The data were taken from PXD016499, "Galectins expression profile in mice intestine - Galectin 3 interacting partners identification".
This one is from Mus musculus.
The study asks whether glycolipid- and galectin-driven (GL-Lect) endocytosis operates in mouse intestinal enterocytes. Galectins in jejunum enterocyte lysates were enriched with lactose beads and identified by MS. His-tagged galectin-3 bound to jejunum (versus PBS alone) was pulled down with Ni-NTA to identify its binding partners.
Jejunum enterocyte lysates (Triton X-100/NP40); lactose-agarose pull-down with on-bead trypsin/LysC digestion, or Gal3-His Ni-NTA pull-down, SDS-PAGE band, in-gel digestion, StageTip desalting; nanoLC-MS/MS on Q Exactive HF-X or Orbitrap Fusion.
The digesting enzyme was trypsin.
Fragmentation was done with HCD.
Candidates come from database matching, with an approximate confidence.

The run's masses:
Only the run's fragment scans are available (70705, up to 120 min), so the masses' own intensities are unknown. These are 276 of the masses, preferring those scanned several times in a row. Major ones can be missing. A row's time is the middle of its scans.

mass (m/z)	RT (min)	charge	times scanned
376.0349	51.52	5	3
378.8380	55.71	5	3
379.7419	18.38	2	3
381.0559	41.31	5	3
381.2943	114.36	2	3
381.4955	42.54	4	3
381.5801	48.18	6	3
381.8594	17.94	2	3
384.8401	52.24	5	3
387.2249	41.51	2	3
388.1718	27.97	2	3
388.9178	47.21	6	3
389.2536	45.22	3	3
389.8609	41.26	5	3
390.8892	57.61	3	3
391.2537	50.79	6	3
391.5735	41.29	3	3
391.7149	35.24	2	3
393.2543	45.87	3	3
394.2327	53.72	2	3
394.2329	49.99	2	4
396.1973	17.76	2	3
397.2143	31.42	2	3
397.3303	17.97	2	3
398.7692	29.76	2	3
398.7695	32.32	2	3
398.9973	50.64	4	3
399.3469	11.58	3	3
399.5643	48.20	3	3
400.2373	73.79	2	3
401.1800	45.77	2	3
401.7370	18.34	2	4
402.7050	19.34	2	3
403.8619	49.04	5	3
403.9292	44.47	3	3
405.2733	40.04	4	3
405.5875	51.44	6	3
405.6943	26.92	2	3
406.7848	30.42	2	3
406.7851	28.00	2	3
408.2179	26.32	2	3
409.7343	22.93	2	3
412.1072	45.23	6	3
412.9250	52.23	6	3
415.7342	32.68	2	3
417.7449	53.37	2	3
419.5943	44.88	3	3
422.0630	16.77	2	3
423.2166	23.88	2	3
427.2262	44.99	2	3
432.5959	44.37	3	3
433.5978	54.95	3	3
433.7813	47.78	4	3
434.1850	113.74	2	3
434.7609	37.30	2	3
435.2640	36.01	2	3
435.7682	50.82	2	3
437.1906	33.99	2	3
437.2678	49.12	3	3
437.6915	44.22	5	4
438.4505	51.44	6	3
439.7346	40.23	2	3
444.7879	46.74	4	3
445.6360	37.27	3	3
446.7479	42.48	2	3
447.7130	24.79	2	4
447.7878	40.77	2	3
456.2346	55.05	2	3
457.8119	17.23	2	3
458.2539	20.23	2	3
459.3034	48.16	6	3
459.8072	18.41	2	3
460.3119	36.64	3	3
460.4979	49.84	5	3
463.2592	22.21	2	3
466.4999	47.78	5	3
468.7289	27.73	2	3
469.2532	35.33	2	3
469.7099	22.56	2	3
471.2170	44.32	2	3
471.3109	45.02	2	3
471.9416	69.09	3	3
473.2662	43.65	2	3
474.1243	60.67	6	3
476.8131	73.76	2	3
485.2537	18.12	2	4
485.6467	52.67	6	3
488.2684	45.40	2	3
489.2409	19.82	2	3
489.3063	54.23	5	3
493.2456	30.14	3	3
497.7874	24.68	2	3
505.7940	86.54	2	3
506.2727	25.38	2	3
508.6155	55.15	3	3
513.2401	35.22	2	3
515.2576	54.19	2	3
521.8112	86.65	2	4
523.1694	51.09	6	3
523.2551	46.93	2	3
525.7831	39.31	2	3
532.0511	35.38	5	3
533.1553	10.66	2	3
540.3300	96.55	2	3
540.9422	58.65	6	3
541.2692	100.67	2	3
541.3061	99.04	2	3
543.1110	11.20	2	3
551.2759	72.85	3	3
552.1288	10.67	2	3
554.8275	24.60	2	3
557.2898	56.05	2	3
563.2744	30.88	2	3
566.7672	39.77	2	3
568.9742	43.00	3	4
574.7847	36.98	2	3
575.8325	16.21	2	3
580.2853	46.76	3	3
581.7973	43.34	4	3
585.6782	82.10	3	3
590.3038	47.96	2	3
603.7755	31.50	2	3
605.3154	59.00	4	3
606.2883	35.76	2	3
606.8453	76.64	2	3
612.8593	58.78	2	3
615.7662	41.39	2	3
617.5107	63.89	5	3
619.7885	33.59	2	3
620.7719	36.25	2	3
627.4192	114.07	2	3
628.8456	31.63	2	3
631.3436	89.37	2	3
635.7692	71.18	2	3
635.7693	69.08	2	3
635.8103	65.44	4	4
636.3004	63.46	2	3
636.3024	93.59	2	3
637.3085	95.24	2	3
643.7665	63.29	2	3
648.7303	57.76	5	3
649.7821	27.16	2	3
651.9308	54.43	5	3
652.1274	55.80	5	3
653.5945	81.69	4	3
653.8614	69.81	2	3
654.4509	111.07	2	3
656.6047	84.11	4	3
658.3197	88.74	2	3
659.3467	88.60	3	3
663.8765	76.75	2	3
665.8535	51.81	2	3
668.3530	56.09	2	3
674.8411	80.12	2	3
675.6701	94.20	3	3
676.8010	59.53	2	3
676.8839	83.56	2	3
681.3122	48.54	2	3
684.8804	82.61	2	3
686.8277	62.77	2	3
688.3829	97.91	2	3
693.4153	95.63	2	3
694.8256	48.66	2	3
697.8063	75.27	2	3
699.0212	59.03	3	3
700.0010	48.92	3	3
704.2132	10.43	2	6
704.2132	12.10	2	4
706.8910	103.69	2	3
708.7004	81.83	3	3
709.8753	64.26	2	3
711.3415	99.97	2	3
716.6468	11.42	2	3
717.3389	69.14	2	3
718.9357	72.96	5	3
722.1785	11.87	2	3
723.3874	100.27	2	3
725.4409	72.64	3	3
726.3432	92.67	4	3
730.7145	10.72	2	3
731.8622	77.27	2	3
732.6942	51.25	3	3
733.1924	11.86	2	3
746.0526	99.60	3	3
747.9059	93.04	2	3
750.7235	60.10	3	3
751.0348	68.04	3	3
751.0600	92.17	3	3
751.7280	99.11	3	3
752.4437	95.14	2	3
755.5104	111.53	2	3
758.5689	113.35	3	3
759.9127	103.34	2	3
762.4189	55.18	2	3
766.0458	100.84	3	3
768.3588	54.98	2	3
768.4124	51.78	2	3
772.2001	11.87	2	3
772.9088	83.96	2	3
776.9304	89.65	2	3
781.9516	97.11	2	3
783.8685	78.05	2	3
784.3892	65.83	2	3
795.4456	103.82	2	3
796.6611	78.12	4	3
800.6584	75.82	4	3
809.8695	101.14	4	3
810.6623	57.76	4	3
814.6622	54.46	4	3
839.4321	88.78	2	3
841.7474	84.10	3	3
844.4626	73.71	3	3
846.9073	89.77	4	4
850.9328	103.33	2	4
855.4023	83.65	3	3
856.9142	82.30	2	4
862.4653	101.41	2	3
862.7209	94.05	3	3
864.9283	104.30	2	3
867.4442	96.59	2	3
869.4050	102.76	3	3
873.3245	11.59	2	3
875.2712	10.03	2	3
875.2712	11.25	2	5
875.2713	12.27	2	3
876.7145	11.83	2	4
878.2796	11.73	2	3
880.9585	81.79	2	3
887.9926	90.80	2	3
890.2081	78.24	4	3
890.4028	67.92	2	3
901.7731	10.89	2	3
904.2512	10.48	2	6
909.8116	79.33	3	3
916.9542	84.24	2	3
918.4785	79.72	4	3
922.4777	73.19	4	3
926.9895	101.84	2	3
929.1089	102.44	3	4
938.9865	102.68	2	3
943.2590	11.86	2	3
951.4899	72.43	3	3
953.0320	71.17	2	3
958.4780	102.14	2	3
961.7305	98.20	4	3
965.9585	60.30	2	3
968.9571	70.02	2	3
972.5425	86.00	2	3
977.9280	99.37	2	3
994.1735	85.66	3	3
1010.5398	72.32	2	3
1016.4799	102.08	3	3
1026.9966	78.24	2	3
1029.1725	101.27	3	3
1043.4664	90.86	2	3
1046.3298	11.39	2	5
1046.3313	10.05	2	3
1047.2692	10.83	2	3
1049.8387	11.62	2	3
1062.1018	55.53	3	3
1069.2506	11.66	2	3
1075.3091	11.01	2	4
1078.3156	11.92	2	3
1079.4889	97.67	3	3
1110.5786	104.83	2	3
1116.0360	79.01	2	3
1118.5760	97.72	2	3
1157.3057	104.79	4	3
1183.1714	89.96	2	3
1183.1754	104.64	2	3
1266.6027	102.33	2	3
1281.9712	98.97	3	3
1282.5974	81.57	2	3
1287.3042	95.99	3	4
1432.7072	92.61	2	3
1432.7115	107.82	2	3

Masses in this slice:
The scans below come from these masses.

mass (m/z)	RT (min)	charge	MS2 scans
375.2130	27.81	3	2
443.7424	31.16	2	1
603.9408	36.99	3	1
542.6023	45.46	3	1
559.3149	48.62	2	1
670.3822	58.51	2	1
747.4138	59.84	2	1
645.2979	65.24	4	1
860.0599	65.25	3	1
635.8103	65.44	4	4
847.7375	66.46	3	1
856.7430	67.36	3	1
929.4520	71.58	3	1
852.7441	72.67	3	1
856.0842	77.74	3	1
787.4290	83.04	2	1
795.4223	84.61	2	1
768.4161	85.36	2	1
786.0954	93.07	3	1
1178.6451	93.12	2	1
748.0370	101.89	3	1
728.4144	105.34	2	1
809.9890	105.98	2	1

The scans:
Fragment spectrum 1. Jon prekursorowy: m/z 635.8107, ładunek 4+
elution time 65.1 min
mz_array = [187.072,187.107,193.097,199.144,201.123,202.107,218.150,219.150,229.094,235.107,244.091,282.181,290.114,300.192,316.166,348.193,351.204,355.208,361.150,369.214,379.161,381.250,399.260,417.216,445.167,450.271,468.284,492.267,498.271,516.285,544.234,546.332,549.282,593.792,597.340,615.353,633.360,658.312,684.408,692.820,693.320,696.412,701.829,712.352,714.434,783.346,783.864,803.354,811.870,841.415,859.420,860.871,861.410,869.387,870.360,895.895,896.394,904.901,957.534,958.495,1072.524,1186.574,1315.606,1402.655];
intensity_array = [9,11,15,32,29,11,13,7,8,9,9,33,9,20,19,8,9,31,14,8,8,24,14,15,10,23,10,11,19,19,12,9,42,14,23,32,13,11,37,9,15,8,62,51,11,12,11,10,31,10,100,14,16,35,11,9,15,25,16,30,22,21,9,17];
Peaks accounted for: 187.072 [internal AD], 187.107 [internal SV], 199.144 [b2], 201.123 [y2-NH3], 218.150 [y2], 229.094 [internal NN], 235.107 [internal FS], 244.091 [internal EN], 282.181 [b3-H2O], 300.192 [b3], 348.193 [internal TVF], 355.208 [y3], 381.250 [b4-H2O], 399.260 [b4], 445.167 [internal SENN], 492.267 [y4], 546.332 [b5], 549.282 [y5], 593.792 [y10^2+], 615.353 [b6-H2O], 633.360 [b6], 658.312 [y11^2+], 692.820 [y12-H2O^2+], 693.320 [y12-NH3^2+], 701.829 [y12^2+], 712.352 [y6], 803.354 [y14-NH3^2+], 811.870 [y14^2+], 859.420 [y7], 860.871 [y15-NH3^2+], 869.387 [y15^2+], 895.895 [y16-H2O^2+], 896.394 [y16-NH3^2+], 904.901 [y16^2+], 958.495 [y8], 1072.524 [y9], 1186.574 [y10], 1315.606 [y11], 1402.655 [y12]
Proposed peptide: VVTVFSVADGYSENNVFYGHHAK - almost certain

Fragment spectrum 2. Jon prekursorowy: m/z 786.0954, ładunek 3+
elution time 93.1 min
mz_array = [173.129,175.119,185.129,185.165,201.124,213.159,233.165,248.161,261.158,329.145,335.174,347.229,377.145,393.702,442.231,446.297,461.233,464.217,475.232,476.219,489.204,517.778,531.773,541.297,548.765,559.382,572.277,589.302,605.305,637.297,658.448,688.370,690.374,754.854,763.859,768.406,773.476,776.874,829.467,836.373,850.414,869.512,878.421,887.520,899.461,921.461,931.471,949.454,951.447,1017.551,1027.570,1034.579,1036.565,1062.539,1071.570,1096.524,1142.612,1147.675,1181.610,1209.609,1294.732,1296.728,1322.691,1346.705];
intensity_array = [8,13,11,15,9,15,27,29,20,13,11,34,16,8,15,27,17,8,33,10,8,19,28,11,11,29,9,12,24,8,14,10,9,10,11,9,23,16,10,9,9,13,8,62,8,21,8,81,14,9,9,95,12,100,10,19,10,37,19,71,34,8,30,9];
Peaks accounted for: 173.129 [internal VT-CO], 185.129 [b2], 185.165 [internal VL-CO], 201.124 [internal VT], 213.159 [internal VL], 233.165 [internal LF-CO], 248.161 [y2], 261.158 [internal LF], 329.145 [internal NDV], 347.229 [y3], 377.145 [internal FND], 393.702 [b7^2+], 442.231 [internal NDVL], 446.297 [y4], 475.232 [b8^2+], 531.773 [b9^2+], 559.382 [y5], 605.305 [b10^2+], 658.448 [y6], 773.476 [y7], 869.512 [y8-H2O], 887.520 [y8], 899.461 [b15^2+], 921.461 [a8], 949.454 [b8], 1034.579 [y9], 1062.539 [b9], 1147.675 [y10], 1181.610 [a10], 1209.609 [b10], 1294.732 [y11], 1322.691 [b11]
Proposed peptide: IASRPTC(cam)YLFLFNDVLVVTK - almost certain

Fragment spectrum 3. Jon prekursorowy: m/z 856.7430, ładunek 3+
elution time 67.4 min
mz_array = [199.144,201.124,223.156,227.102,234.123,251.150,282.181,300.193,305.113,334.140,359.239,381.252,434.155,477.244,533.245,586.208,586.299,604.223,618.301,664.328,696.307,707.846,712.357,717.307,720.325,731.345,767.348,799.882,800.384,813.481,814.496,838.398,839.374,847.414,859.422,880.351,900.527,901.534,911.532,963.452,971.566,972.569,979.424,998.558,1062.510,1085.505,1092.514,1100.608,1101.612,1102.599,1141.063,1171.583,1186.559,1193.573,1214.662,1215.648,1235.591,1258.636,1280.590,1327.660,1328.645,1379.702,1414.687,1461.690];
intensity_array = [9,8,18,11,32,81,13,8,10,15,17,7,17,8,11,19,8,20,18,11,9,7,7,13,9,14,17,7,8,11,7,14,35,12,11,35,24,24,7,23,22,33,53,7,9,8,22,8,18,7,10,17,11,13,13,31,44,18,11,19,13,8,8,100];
Peaks accounted for: 199.144 [b2], 201.124 [y2-NH3], 282.181 [b3-H2O], 300.193 [b3], 381.252 [b4-H2O], 712.357 [y6], 859.422 [y7], 1085.505 [y19^2+], 1186.559 [y10], 1235.591 [b12-H2O]
Proposed peptide: VVTVFS(fo)VADGYSENNVFYGHHAK - less likely; alternatively VVTVFSVADGYS(fo)ENNVFYGHHAK - less likely
The fragments leave the site open.

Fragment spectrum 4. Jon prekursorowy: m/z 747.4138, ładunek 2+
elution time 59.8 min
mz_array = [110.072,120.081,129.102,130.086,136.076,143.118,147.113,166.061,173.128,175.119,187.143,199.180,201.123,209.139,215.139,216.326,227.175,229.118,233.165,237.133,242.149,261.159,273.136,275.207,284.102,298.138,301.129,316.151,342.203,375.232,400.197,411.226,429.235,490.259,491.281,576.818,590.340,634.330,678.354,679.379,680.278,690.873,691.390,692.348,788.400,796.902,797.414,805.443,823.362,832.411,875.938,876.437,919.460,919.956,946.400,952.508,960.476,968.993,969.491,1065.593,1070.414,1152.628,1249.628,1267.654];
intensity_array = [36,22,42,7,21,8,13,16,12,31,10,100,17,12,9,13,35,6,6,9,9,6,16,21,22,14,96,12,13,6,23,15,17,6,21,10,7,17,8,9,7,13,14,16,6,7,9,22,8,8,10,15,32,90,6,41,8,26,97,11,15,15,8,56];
Peaks accounted for: 120.081 [Imm-F], 129.102 [y1-H2O], 130.086 [y1-NH3], 147.113 [y1], 199.180 [a2], 227.175 [b2], 275.207 [y2], 298.138 [internal IDS-H2O], 316.151 [internal IDS], 342.203 [b3], 411.226 [b4-H2O], 429.235 [b4], 491.281 [y4], 576.818 [y10^2+], 634.330 [y11^2+], 690.873 [y12^2+], 691.390 [y6], 805.443 [y7], 952.508 [y8], 1065.593 [y9], 1152.628 [y10], 1249.628 [y11-H2O], 1267.654 [y11]
Proposed peptide: IIDSLFNTVTDKK - almost certain

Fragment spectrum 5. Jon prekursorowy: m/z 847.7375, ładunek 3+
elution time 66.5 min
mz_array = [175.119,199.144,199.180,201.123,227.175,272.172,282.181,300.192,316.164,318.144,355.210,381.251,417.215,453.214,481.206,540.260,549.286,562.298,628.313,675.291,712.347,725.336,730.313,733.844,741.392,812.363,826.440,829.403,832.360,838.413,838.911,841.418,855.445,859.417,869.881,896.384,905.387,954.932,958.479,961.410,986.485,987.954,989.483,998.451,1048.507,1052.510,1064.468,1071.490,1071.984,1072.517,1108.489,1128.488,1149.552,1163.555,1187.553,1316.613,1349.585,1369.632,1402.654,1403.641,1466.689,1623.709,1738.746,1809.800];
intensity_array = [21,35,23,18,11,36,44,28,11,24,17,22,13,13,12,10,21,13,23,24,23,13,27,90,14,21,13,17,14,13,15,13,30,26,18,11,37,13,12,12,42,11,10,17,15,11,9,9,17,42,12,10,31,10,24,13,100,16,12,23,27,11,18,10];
Against scan 1, the neutral mass is about 0.98 Da heavier. Shared peaks include scan 1's b2, b3, y3, y5, y6, y7, y8 and y9. Moved by the same mass, divided by the ion's charge: scan 1's y10 to 1187.553, y12 to 1403.641, y14^2+ to 812.363, y15^2+ to 869.881, y16^2+ to 905.387.
Peaks accounted for: 199.144 [b2], 201.123 [y2-NH3], 282.181 [b3-H2O], 300.192 [b3], 355.210 [y3], 381.251 [b4-H2O], 549.286 [y5], 712.347 [y6], 812.363 [y14^2+], 859.417 [y7], 869.881 [y15^2+], 896.384 [y16-H2O^2+], 905.387 [y16^2+], 954.932 [y17^2+], 958.479 [y8], 998.451 [y18^2+], 1071.984 [y19^2+], 1072.517 [y9], 1187.553 [y10], 1316.613 [y11], 1403.641 [y12], 1623.709 [y14], 1738.746 [y15], 1809.800 [y16]
Proposed peptide: VVTVFSVADGYSEN(deam)NVFYGHHAK - more likely than not; alternatively VVTVFSVADGYSENN(deam)VFYGHHAK - less likely
The fragments leave the site open.

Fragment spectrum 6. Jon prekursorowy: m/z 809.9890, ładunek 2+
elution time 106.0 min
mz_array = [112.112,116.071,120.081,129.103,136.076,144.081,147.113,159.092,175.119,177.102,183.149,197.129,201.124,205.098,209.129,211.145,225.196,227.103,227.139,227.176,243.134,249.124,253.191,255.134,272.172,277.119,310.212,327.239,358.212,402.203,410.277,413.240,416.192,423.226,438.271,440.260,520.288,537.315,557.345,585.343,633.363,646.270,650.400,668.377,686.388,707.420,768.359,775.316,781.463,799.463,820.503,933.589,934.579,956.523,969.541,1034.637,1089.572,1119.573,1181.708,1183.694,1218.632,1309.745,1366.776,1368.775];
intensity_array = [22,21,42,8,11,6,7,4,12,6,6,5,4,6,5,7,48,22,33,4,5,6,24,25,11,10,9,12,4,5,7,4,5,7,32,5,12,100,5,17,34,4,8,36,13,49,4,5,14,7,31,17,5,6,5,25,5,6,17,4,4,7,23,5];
Peaks accounted for: 112.112 [a1], 120.081 [Imm-F], 175.119 [y1], 183.149 [internal IP-CO], 211.145 [internal IP], 225.196 [a2], 227.176 [internal LI], 249.124 [internal FT], 253.191 [b2], 272.172 [y2], 310.212 [b3], 410.277 [a4], 438.271 [b4], 440.260 [y4], 520.288 [y5-NH3], 537.315 [y5], 557.345 [a5], 585.343 [b5], 650.400 [y6], 668.377 [b6-H2O], 686.388 [b6], 707.420 [y7], 781.463 [b7-H2O], 820.503 [y8], 933.589 [y9], 1034.637 [y10], 1181.708 [y11], 1366.776 [y13]
Proposed peptide: (+26)-LLGQFTLIGIPPAPR - highly likely

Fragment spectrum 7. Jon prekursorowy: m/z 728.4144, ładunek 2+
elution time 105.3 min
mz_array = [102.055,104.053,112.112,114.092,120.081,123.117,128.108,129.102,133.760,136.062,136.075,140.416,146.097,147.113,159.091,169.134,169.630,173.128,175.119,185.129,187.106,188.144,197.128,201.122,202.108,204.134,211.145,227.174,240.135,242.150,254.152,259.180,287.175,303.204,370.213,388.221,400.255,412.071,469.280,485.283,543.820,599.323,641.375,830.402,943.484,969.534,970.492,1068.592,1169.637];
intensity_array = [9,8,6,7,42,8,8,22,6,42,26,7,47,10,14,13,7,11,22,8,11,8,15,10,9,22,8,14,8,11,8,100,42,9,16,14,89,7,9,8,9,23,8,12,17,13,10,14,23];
Peaks accounted for: 112.112 [a1], 120.081 [Imm-F], 129.102 [y1-H2O], 147.113 [y1], 169.134 [internal PV-CO], 173.128 [internal TV-CO], 187.106 [y2-NH3], 197.128 [internal PV], 201.122 [internal TV], 204.134 [y2], 211.145 [internal LP], 227.174 [internal LL], 254.152 [internal PVG], 259.180 [a2], 287.175 [b2], 303.204 [y3], 370.213 [b3-H2O], 388.221 [b3], 400.255 [y4], 469.280 [b4-H2O], 830.402 [b7], 943.484 [b8], 969.534 [y9], 1068.592 [y10], 1169.637 [y11]
Proposed peptide: (+26)-IFTVDNNLLPVGK - highly likely

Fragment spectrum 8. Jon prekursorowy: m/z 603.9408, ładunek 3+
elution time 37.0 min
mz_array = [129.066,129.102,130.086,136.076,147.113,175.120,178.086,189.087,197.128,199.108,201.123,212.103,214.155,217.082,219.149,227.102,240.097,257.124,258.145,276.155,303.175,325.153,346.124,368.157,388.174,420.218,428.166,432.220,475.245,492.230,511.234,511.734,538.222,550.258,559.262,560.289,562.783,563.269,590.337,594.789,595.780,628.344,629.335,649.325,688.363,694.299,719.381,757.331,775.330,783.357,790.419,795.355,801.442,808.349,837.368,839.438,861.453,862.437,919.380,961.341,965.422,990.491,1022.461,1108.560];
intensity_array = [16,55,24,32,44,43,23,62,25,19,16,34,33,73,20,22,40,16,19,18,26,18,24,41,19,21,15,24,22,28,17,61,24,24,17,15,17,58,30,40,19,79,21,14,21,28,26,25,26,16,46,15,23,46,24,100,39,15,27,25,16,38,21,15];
Peaks accounted for: 129.102 [y1-H2O], 130.086 [y1-NH3], 147.113 [y1], 258.145 [y2-H2O], 276.155 [y2], 346.124 [internal SEE], 388.174 [b6^2+], 428.166 [b3-H2O], 492.230 [y4], 559.262 [b4], 563.269 [y5], 694.299 [y6], 757.331 [b6-H2O], 775.330 [b6], 808.349 [y7], 919.380 [y8-NH3]
Proposed peptide: (ac)-EHHLSEVQNMASEEK - less likely

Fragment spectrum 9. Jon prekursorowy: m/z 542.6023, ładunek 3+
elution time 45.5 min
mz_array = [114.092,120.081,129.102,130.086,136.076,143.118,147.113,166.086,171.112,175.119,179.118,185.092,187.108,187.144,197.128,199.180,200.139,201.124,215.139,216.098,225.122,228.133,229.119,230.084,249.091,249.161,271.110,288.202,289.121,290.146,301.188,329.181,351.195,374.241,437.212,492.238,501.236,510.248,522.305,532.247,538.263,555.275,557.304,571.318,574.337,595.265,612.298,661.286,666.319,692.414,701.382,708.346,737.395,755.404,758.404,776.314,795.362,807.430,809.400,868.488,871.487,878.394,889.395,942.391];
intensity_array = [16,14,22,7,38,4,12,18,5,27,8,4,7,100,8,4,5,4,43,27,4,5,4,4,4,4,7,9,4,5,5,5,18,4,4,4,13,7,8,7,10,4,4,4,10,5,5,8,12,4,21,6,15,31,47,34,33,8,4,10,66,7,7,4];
Peaks accounted for: 120.081 [Imm-F], 136.076 [Imm-Y], 175.119 [y1], 200.139 [b2], 290.146 [y2], 532.247 [y4], 538.263 [internal VFQY], 557.304 [b5-NH3], 574.337 [b5], 661.286 [y5], 737.395 [b6], 776.314 [y6], 889.395 [y7]
Proposed peptide: KAVFQYIDENQDR - almost certain

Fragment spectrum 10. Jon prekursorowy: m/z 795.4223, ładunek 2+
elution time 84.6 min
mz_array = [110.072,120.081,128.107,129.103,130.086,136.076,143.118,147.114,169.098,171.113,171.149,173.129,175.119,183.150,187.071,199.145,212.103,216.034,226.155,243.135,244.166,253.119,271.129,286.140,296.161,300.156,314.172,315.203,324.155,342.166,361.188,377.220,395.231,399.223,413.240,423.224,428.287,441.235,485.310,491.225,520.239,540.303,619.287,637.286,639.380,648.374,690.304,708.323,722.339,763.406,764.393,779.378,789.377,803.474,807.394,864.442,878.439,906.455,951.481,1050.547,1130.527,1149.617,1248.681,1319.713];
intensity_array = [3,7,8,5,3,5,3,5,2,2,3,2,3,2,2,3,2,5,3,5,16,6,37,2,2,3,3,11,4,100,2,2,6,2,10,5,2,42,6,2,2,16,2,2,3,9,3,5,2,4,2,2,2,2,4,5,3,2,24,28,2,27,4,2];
Peaks accounted for: 128.107 [a1], 129.103 [y1-H2O], 130.086 [y1-NH3], 136.076 [Imm-Y], 143.118 [internal AV-CO], 147.114 [y1], 169.098 [internal AP], 171.113 [internal AV], 171.149 [internal VV-CO], 187.071 [internal DA], 199.145 [internal VV], 226.155 [y2-H2O], 243.135 [a2], 244.166 [y2], 253.119 [b2-H2O], 271.129 [b2], 286.140 [internal DAV], 314.172 [a3], 315.203 [y3], 324.155 [b3-H2O], 342.166 [b3], 413.240 [a4], 423.224 [b4-H2O], 428.287 [y4], 441.235 [b4], 485.310 [y5], 540.303 [b5], 648.374 [y6], 763.406 [y7], 864.442 [y8], 951.481 [y9], 1050.547 [y10], 1149.617 [y11], 1248.681 [y12], 1319.713 [y13]
Proposed peptide: (ac)-LDAVVVSTDYGLAPK - highly likely

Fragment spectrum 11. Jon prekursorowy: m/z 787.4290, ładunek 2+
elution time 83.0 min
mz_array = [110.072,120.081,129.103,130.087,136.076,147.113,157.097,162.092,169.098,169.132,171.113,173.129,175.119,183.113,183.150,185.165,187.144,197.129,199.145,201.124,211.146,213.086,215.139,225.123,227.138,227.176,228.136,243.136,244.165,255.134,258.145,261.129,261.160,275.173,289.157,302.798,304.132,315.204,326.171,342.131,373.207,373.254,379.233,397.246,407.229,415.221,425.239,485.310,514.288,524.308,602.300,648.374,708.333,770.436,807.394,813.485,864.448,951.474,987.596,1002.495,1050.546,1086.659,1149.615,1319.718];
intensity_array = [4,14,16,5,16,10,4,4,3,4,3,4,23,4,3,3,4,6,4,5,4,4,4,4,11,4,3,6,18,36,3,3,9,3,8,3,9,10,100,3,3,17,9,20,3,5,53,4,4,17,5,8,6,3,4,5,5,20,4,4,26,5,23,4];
Relative to scan 10, the neutral mass is about 15.99 Da lighter. Shared peaks include scan 10's y3, y5, y6, y8, y9, y10, y11 and y13. Shifted by that mass: that scan's b3 to 326.171, b4 to 425.239, b5 to 524.308.
Peaks accounted for: 129.103 [y1-H2O], 130.087 [y1-NH3], 136.076 [Imm-Y], 147.113 [y1], 169.098 [internal AP], 171.113 [internal AV], 199.145 [internal VV], 227.138 [a2], 244.165 [y2], 255.134 [b2], 315.204 [y3], 326.171 [b3], 397.246 [a4], 407.229 [b4-H2O], 425.239 [b4], 485.310 [y5], 524.308 [b5], 648.374 [y6], 864.448 [y8], 951.474 [y9], 1050.546 [y10], 1149.615 [y11], 1319.718 [y13]
Proposed peptide: (+26)-LDAVVVSTDYGLAPK - highly likely

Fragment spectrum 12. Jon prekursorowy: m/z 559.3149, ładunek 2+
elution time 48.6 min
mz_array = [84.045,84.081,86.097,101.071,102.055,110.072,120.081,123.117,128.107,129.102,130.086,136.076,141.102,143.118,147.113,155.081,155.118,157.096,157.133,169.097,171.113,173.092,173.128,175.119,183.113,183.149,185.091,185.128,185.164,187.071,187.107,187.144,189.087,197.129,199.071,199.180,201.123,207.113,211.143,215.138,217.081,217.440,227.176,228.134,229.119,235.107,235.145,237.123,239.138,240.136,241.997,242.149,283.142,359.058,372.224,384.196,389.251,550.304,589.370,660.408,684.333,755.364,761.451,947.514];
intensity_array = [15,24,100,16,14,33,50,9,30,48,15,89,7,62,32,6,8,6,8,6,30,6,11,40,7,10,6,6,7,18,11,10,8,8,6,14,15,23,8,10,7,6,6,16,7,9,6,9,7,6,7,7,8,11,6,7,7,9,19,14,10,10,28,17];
Peaks accounted for: 84.045 [Imm-E-H2O], 86.097 [Imm-L/I], 102.055 [Imm-E], 143.118 [a2], 171.113 [b2], 175.119 [y1], 228.134 [b3], 372.224 [y3-NH3], 389.251 [y3], 550.304 [prec-H2O^2+], 589.370 [y5], 660.408 [y6], 761.451 [y7], 947.514 [y9]
Proposed peptide: GLGETATVLTR - almost certain

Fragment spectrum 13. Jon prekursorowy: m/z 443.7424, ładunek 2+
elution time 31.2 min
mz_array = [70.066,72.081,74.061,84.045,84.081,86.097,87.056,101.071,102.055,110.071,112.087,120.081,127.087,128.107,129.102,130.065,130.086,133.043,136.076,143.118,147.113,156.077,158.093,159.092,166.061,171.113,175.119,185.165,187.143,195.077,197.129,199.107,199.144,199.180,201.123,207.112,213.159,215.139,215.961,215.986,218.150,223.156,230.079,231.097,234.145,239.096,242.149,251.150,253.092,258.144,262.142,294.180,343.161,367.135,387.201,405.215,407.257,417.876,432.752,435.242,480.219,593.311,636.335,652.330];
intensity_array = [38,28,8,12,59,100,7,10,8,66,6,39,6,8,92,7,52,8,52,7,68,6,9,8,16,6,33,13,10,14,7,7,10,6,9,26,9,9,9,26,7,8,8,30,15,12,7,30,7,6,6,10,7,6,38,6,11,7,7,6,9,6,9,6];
Peaks accounted for: 84.081 [Imm-K-NH3], 86.097 [Imm-L/I], 87.056 [Imm-N], 110.071 [Imm-H], 120.081 [Imm-F], 129.102 [y1-H2O], 130.086 [y1-NH3], 147.113 [y1], 223.156 [a2], 251.150 [b2], 294.180 [y2], 343.161 [internal NDL], 367.135 [internal HND], 387.201 [y6^2+], 480.219 [b4], 636.335 [y5]
Proposed peptide: LHNDLFK - highly likely

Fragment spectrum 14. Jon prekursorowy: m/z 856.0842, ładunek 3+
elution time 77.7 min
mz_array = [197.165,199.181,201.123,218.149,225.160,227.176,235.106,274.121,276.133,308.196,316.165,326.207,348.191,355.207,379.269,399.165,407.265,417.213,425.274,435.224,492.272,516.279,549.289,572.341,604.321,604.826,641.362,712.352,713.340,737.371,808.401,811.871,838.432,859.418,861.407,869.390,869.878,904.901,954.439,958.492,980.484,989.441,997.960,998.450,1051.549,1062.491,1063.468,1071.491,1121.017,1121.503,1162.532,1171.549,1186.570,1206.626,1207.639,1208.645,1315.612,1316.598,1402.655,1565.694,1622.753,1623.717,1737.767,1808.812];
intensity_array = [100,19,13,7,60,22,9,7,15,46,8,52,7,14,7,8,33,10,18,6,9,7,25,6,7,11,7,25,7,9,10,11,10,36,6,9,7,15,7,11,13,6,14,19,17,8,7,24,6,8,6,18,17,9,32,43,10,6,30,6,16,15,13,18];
Against scan 1, the neutral mass is about 26.02 Da heavier. Shared peaks include that scan's y7, y8, y10, y11, y12, y14^2+, y15^2+ and y16^2+. Shifted by that mass: scan 1's b2 to 225.160, b3 to 326.207, b4 to 425.274, b5 to 572.341.
Peaks accounted for: 197.165 [a2], 201.123 [y2-NH3], 218.149 [y2], 225.160 [b2], 235.106 [internal FS], 308.196 [b3-H2O], 326.207 [b3], 348.191 [internal TVF], 355.207 [y3], 407.265 [b4-H2O], 425.274 [b4], 435.224 [internal TVFS], 492.272 [y4], 549.289 [y5], 572.341 [b5], 641.362 [b6-H2O], 712.352 [y6], 811.871 [y14^2+], 859.418 [y7], 869.390 [y15^2+], 904.901 [y16^2+], 954.439 [y17^2+], 958.492 [y8], 989.441 [y18-NH3^2+], 997.960 [y18^2+], 1062.491 [y19-H2O^2+], 1071.491 [y19^2+], 1121.017 [y20^2+], 1162.532 [y21-H2O^2+], 1171.549 [y21^2+], 1186.570 [y10], 1315.612 [y11], 1402.655 [y12], 1565.694 [y13], 1622.753 [y14], 1737.767 [y15], 1808.812 [y16]
Proposed peptide: (+26)-VVTVFSVADGYSENNVFYGHHAK - highly likely

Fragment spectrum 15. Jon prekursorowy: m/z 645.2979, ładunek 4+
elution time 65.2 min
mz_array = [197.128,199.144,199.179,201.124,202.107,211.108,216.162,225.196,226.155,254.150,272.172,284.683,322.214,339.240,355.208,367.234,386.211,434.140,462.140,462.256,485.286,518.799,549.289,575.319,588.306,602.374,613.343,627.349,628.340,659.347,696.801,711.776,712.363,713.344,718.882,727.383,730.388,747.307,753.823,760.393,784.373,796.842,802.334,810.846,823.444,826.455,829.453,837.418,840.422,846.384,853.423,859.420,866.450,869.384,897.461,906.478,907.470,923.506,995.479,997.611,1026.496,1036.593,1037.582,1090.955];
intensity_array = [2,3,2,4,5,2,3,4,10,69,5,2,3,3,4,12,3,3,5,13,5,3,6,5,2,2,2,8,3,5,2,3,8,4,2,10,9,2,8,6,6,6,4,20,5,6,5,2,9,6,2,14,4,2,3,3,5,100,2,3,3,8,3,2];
Peaks accounted for: 199.144 [b2], 201.124 [y2-NH3], 355.208 [y3], 549.289 [y5], 802.334 [y13^2+], 859.420 [y7]
Proposed peptide: VVTVFSVADGYSENNVFYGHHAK with a calcium ion in place of two protons (+37.947 Da) (unlocalised) - about even

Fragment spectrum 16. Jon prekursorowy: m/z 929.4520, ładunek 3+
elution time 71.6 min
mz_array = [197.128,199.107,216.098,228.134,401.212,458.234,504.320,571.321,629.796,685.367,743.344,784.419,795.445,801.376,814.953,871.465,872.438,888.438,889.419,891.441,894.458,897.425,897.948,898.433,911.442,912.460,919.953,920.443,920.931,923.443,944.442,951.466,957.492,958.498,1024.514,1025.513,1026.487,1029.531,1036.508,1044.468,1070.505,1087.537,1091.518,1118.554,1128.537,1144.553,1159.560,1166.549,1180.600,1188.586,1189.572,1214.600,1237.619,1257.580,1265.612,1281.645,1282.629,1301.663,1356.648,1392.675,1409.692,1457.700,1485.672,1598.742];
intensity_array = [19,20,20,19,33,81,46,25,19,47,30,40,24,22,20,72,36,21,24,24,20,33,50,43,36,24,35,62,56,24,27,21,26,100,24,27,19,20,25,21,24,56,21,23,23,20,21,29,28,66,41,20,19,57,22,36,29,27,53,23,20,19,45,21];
Peaks accounted for: 401.212 [y3], 458.234 [y4], 571.321 [y5], 685.367 [y6], 743.344 [b14^2+], 784.419 [y7], 871.465 [y8], 923.443 [prec-H2O^3+], 958.498 [y9], 1070.505 [y10-NH3], 1087.537 [y10], 1128.537 [b11], 1188.586 [y11], 1257.580 [b12], 1301.663 [y12], 1356.648 [b13], 1457.700 [a14], 1485.672 [b14], 1598.742 [b15]
Proposed peptide: AAGLETVGHYEEVELTESSVNLGPER - almost certain

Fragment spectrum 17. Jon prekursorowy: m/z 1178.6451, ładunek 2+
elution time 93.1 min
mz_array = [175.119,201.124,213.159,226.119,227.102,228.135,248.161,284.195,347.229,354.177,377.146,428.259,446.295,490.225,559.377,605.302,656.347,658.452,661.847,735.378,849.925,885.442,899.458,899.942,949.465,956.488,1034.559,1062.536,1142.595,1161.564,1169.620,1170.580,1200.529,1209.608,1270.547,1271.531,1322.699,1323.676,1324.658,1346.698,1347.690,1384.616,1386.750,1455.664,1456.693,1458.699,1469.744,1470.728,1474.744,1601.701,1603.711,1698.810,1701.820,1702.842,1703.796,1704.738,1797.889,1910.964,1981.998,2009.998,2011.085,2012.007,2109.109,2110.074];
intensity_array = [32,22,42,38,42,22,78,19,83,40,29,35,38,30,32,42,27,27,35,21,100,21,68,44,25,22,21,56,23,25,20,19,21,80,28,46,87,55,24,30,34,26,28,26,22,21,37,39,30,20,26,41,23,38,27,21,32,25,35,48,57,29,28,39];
Same neutral mass as scan 2, at another charge and at about the same time. Shared peaks include that scan's b10^2+, b11, b15^2+, y2, y3, y4, y5 and y6.
Peaks accounted for: 201.124 [internal VT], 213.159 [internal VL], 248.161 [y2], 347.229 [y3], 377.146 [internal FND], 428.259 [b4], 446.295 [y4], 490.225 [internal LFND], 559.377 [y5], 605.302 [b10^2+], 658.452 [y6], 661.847 [b11^2+], 735.378 [b12^2+], 849.925 [b14^2+], 899.458 [b15^2+], 949.465 [b8], 956.488 [y16-NH3^2+], 1034.559 [y17-NH3^2+], 1062.536 [b9], 1169.620 [prec-H2O^2+], 1209.608 [b10], 1322.699 [b11], 1469.744 [b12], 1698.810 [b14], 1797.889 [b15], 1910.964 [b16], 2109.109 [b18]
Proposed peptide: IASRPTC(cam)YLFLFNDVLVVTK - almost certain

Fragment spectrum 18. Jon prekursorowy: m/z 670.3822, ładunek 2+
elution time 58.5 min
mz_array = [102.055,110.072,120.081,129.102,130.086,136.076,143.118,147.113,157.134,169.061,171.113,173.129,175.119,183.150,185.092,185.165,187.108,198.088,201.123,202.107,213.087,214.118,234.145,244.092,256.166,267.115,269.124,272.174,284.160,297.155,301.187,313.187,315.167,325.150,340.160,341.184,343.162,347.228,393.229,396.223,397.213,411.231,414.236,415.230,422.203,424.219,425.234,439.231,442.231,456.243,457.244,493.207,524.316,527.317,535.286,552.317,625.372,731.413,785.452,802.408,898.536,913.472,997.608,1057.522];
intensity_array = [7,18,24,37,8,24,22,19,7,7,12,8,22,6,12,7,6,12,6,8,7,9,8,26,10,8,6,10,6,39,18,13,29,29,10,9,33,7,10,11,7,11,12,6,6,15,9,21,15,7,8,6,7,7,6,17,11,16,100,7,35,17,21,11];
Peaks accounted for: 102.055 [a1], 129.102 [y1-H2O], 130.086 [y1-NH3], 147.113 [y1], 169.061 [b2-H2O], 214.118 [internal GGV], 234.145 [y2], 244.092 [b3], 256.166 [internal GVV], 269.124 [internal PGN], 313.187 [internal GGVV], 315.167 [a4], 325.150 [b4-H2O], 340.160 [internal PGNA], 343.162 [b4], 347.228 [y3], 393.229 [y8^2+], 414.236 [a5], 424.219 [b5-H2O], 439.231 [internal PGNAV], 442.231 [b5], 552.317 [internal PGNAVI], 785.452 [y8], 898.536 [y9], 997.608 [y10]
Proposed peptide: EGGVVLPGNAVISK - almost certain

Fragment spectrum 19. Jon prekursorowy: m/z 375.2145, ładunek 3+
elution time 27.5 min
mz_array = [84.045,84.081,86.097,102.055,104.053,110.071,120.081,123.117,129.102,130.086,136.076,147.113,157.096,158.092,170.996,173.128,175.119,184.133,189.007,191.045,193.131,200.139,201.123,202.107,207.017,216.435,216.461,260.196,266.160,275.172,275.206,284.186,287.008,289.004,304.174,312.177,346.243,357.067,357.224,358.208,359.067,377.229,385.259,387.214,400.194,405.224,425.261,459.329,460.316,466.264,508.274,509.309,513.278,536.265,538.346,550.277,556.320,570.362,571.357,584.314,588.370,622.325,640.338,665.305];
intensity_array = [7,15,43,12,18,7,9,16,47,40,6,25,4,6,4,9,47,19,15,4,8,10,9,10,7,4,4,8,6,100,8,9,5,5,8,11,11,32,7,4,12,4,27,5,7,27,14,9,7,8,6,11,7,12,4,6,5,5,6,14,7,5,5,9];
Peaks accounted for: 84.045 [Imm-E-H2O], 84.081 [Imm-K-NH3], 86.097 [Imm-L/I], 102.055 [Imm-E], 104.053 [Imm-M], 120.081 [Imm-F], 129.102 [y1-H2O], 130.086 [y1-NH3], 147.113 [y1], 275.206 [y2], 304.174 [b2], 346.243 [y3], 377.229 [a3], 387.214 [b3-H2O], 405.224 [b3], 459.329 [y4], 536.265 [b4], 570.362 [y5-H2O], 588.370 [y5], 665.305 [b5]
Proposed peptide: RFTMELAKK - almost certain

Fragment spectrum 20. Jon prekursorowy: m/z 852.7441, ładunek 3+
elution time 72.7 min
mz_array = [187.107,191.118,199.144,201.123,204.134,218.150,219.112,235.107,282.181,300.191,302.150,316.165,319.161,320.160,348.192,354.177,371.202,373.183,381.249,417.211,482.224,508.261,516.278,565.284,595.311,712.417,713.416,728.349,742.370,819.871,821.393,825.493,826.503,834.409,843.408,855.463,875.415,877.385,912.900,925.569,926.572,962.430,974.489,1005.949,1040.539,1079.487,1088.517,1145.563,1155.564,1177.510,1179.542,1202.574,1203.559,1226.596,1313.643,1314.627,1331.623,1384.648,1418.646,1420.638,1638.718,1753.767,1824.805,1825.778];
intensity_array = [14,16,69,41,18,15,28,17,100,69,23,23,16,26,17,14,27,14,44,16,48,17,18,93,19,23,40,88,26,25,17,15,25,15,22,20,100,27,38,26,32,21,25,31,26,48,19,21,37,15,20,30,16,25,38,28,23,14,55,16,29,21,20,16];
Compared with scan 1, the neutral mass is about 16.00 Da heavier. Recurring here: that scan's b2, b3 and y2. Moved by the same mass: that scan's y3 to 371.202, y4 to 508.261, y5 to 565.284, y6 to 728.349, y7 to 875.415.
Peaks accounted for: 187.107 [internal SV], 199.144 [b2], 201.123 [y2-NH3], 218.150 [y2], 235.107 [internal FS], 282.181 [b3-H2O], 300.191 [b3], 348.192 [internal TVF], 354.177 [y3-NH3], 371.202 [y3], 381.249 [b4-H2O], 508.261 [y4], 565.284 [y5], 728.349 [y6], 819.871 [y14^2+], 875.415 [y7], 877.385 [y15^2+], 912.900 [y16^2+], 962.430 [y17^2+], 974.489 [y8], 1005.949 [y18^2+], 1079.487 [y19^2+], 1088.517 [y9], 1179.542 [y21^2+], 1202.574 [y10], 1331.623 [y11], 1418.646 [y12], 1638.718 [y14], 1753.767 [y15], 1824.805 [y16]
Proposed peptide: VVTVFSVADGYSENNVFYGHH(ox)AK - highly likely; alternatively VVTVFSVADGYSENNVFYGH(ox)HAK - less likely
The fragments leave the site open.

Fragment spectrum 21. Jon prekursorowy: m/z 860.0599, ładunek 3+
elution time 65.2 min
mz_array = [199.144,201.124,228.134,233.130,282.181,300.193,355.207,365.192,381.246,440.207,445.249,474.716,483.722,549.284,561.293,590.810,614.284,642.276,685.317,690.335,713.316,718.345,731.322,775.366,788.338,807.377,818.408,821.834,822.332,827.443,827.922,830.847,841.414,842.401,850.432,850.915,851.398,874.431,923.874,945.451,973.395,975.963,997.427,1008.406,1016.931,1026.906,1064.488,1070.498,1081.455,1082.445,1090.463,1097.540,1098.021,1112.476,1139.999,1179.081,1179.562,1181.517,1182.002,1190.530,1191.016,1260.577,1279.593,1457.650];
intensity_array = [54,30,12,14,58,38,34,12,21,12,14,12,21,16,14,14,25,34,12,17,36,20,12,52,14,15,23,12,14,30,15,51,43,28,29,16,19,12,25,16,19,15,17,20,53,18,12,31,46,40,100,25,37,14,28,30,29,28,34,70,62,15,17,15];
Peaks accounted for: 199.144 [b2], 201.124 [y2-NH3], 282.181 [b3-H2O], 300.193 [b3], 355.207 [y3], 381.246 [b4-H2O], 549.284 [y5], 821.834 [y14-H2O^2+], 822.332 [y14-NH3^2+], 830.847 [y14^2+], 842.401 [y7-NH3], 923.874 [y16^2+], 973.395 [y17^2+], 1008.406 [y18-NH3^2+], 1016.931 [y18^2+], 1081.455 [y19-H2O^2+], 1090.463 [y19^2+], 1112.476 [b20^2+], 1139.999 [y20^2+], 1181.517 [y21-H2O^2+], 1182.002 [y21-NH3^2+], 1190.530 [y21^2+]
Proposed peptide: VVTVFSVADGYSENNVFYGHHAK, carrying a calcium ion in place of two protons (+37.947 Da) at an undetermined site - about even

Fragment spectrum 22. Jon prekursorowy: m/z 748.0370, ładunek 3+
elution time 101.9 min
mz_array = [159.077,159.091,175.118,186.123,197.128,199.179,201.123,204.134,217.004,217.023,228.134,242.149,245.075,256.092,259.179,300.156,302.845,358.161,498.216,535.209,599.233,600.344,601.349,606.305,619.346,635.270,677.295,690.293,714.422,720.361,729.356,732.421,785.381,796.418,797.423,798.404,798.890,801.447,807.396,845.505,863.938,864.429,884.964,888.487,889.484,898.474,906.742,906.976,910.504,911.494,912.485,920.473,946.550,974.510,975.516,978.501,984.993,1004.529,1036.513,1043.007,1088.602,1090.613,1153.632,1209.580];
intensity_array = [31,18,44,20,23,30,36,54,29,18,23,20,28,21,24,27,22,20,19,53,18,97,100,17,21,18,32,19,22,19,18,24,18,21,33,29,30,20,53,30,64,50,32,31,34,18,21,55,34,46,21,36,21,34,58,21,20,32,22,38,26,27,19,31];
Peaks accounted for: 159.077 [b2], 186.123 [y2-H2O], 201.123 [y4-NH3^2+], 204.134 [y2], 256.092 [b3-H2O], 358.161 [internal DEL], 498.216 [b5-H2O], 619.346 [y6], 714.422 [y7-H2O], 720.361 [y13-H2O^2+], 729.356 [y13^2+], 732.421 [y7], 798.404 [y15-H2O^2+], 798.890 [y15-NH3^2+], 807.396 [y15^2+], 845.505 [y8], 863.938 [y16^2+], 911.494 [y17-H2O^2+], 920.473 [y17^2+], 946.550 [y9], 984.993 [y18^2+]
Proposed peptide: GTDELLGVMDQVTIINSTLGK with a calcium ion in place of two protons (+37.947 Da) (unlocalised) - highly likely

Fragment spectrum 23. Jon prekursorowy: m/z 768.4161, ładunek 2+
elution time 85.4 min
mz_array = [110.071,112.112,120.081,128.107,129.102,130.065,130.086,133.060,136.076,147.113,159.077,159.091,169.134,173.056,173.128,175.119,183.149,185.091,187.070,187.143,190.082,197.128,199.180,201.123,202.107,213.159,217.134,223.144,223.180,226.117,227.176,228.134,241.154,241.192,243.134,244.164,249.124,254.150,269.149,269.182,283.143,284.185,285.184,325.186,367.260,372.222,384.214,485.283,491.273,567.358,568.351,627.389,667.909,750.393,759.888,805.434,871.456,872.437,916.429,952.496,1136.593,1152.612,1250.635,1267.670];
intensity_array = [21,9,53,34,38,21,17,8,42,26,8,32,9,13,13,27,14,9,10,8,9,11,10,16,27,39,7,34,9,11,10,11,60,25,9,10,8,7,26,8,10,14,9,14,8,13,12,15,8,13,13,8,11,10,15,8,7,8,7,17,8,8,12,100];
Relative to scan 4, this peptide measures about 42.00 Da heavier. The peaks in common include scan 4's y1, y4, y7, y8, y10 and y11. Shifted by that mass: that scan's b2 to 269.182, b3 to 384.214.
Peaks accounted for: 120.081 [Imm-F], 128.107 [a1], 129.102 [y1-H2O], 130.086 [y1-NH3], 147.113 [y1], 241.192 [a2], 269.182 [b2], 372.222 [y3-H2O], 384.214 [b3], 491.273 [y4], 759.888 [prec-NH3^2+], 805.434 [y7], 952.496 [y8], 1152.612 [y10], 1250.635 [y11-NH3], 1267.670 [y11]
Proposed peptide: (ac)-IIDSLFNTVTDKK - highly likely

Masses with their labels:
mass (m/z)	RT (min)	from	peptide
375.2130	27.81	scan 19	RFTMELAKK
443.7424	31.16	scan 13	LHNDLFK
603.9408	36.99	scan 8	(ac)-EHHLSEVQNMASEEK (only a guess)
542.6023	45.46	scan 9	KAVFQYIDENQDR
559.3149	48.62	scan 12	GLGETATVLTR
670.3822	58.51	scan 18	EGGVVLPGNAVISK
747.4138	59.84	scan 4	IIDSLFNTVTDKK
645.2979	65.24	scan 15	VVTVFSVADGYSENNVFYGHHAK, carrying a calcium ion in place of two protons (+37.947 Da) at an undetermined site (only a guess)
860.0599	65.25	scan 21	VVTVFSVADGYSENNVFYGHHAK and a calcium ion in place of two protons (+37.947 Da), position not fixed by the fragments (only a guess)
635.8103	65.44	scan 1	VVTVFSVADGYSENNVFYGHHAK
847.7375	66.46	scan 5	VVTVFSVADGYSEN(deam)NVFYGHHAK (site uncertain)
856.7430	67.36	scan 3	VVTVFS(fo)VADGYSENNVFYGHHAK (only a guess)
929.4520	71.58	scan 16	AAGLETVGHYEEVELTESSVNLGPER
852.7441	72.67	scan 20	VVTVFSVADGYSENNVFYGHH(ox)AK (site uncertain)
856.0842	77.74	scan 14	(+26)-VVTVFSVADGYSENNVFYGHHAK
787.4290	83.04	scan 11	(+26)-LDAVVVSTDYGLAPK
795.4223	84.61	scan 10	(ac)-LDAVVVSTDYGLAPK
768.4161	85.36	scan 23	(ac)-IIDSLFNTVTDKK
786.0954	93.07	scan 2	IASRPTC(cam)YLFLFNDVLVVTK
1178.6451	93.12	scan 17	IASRPTC(cam)YLFLFNDVLVVTK
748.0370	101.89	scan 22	GTDELLGVMDQVTIINSTLGK + a calcium ion in place of two protons (+37.947 Da) (site open)
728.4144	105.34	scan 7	(+26)-IFTVDNNLLPVGK
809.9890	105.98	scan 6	(+26)-LLGQFTLIGIPPAPR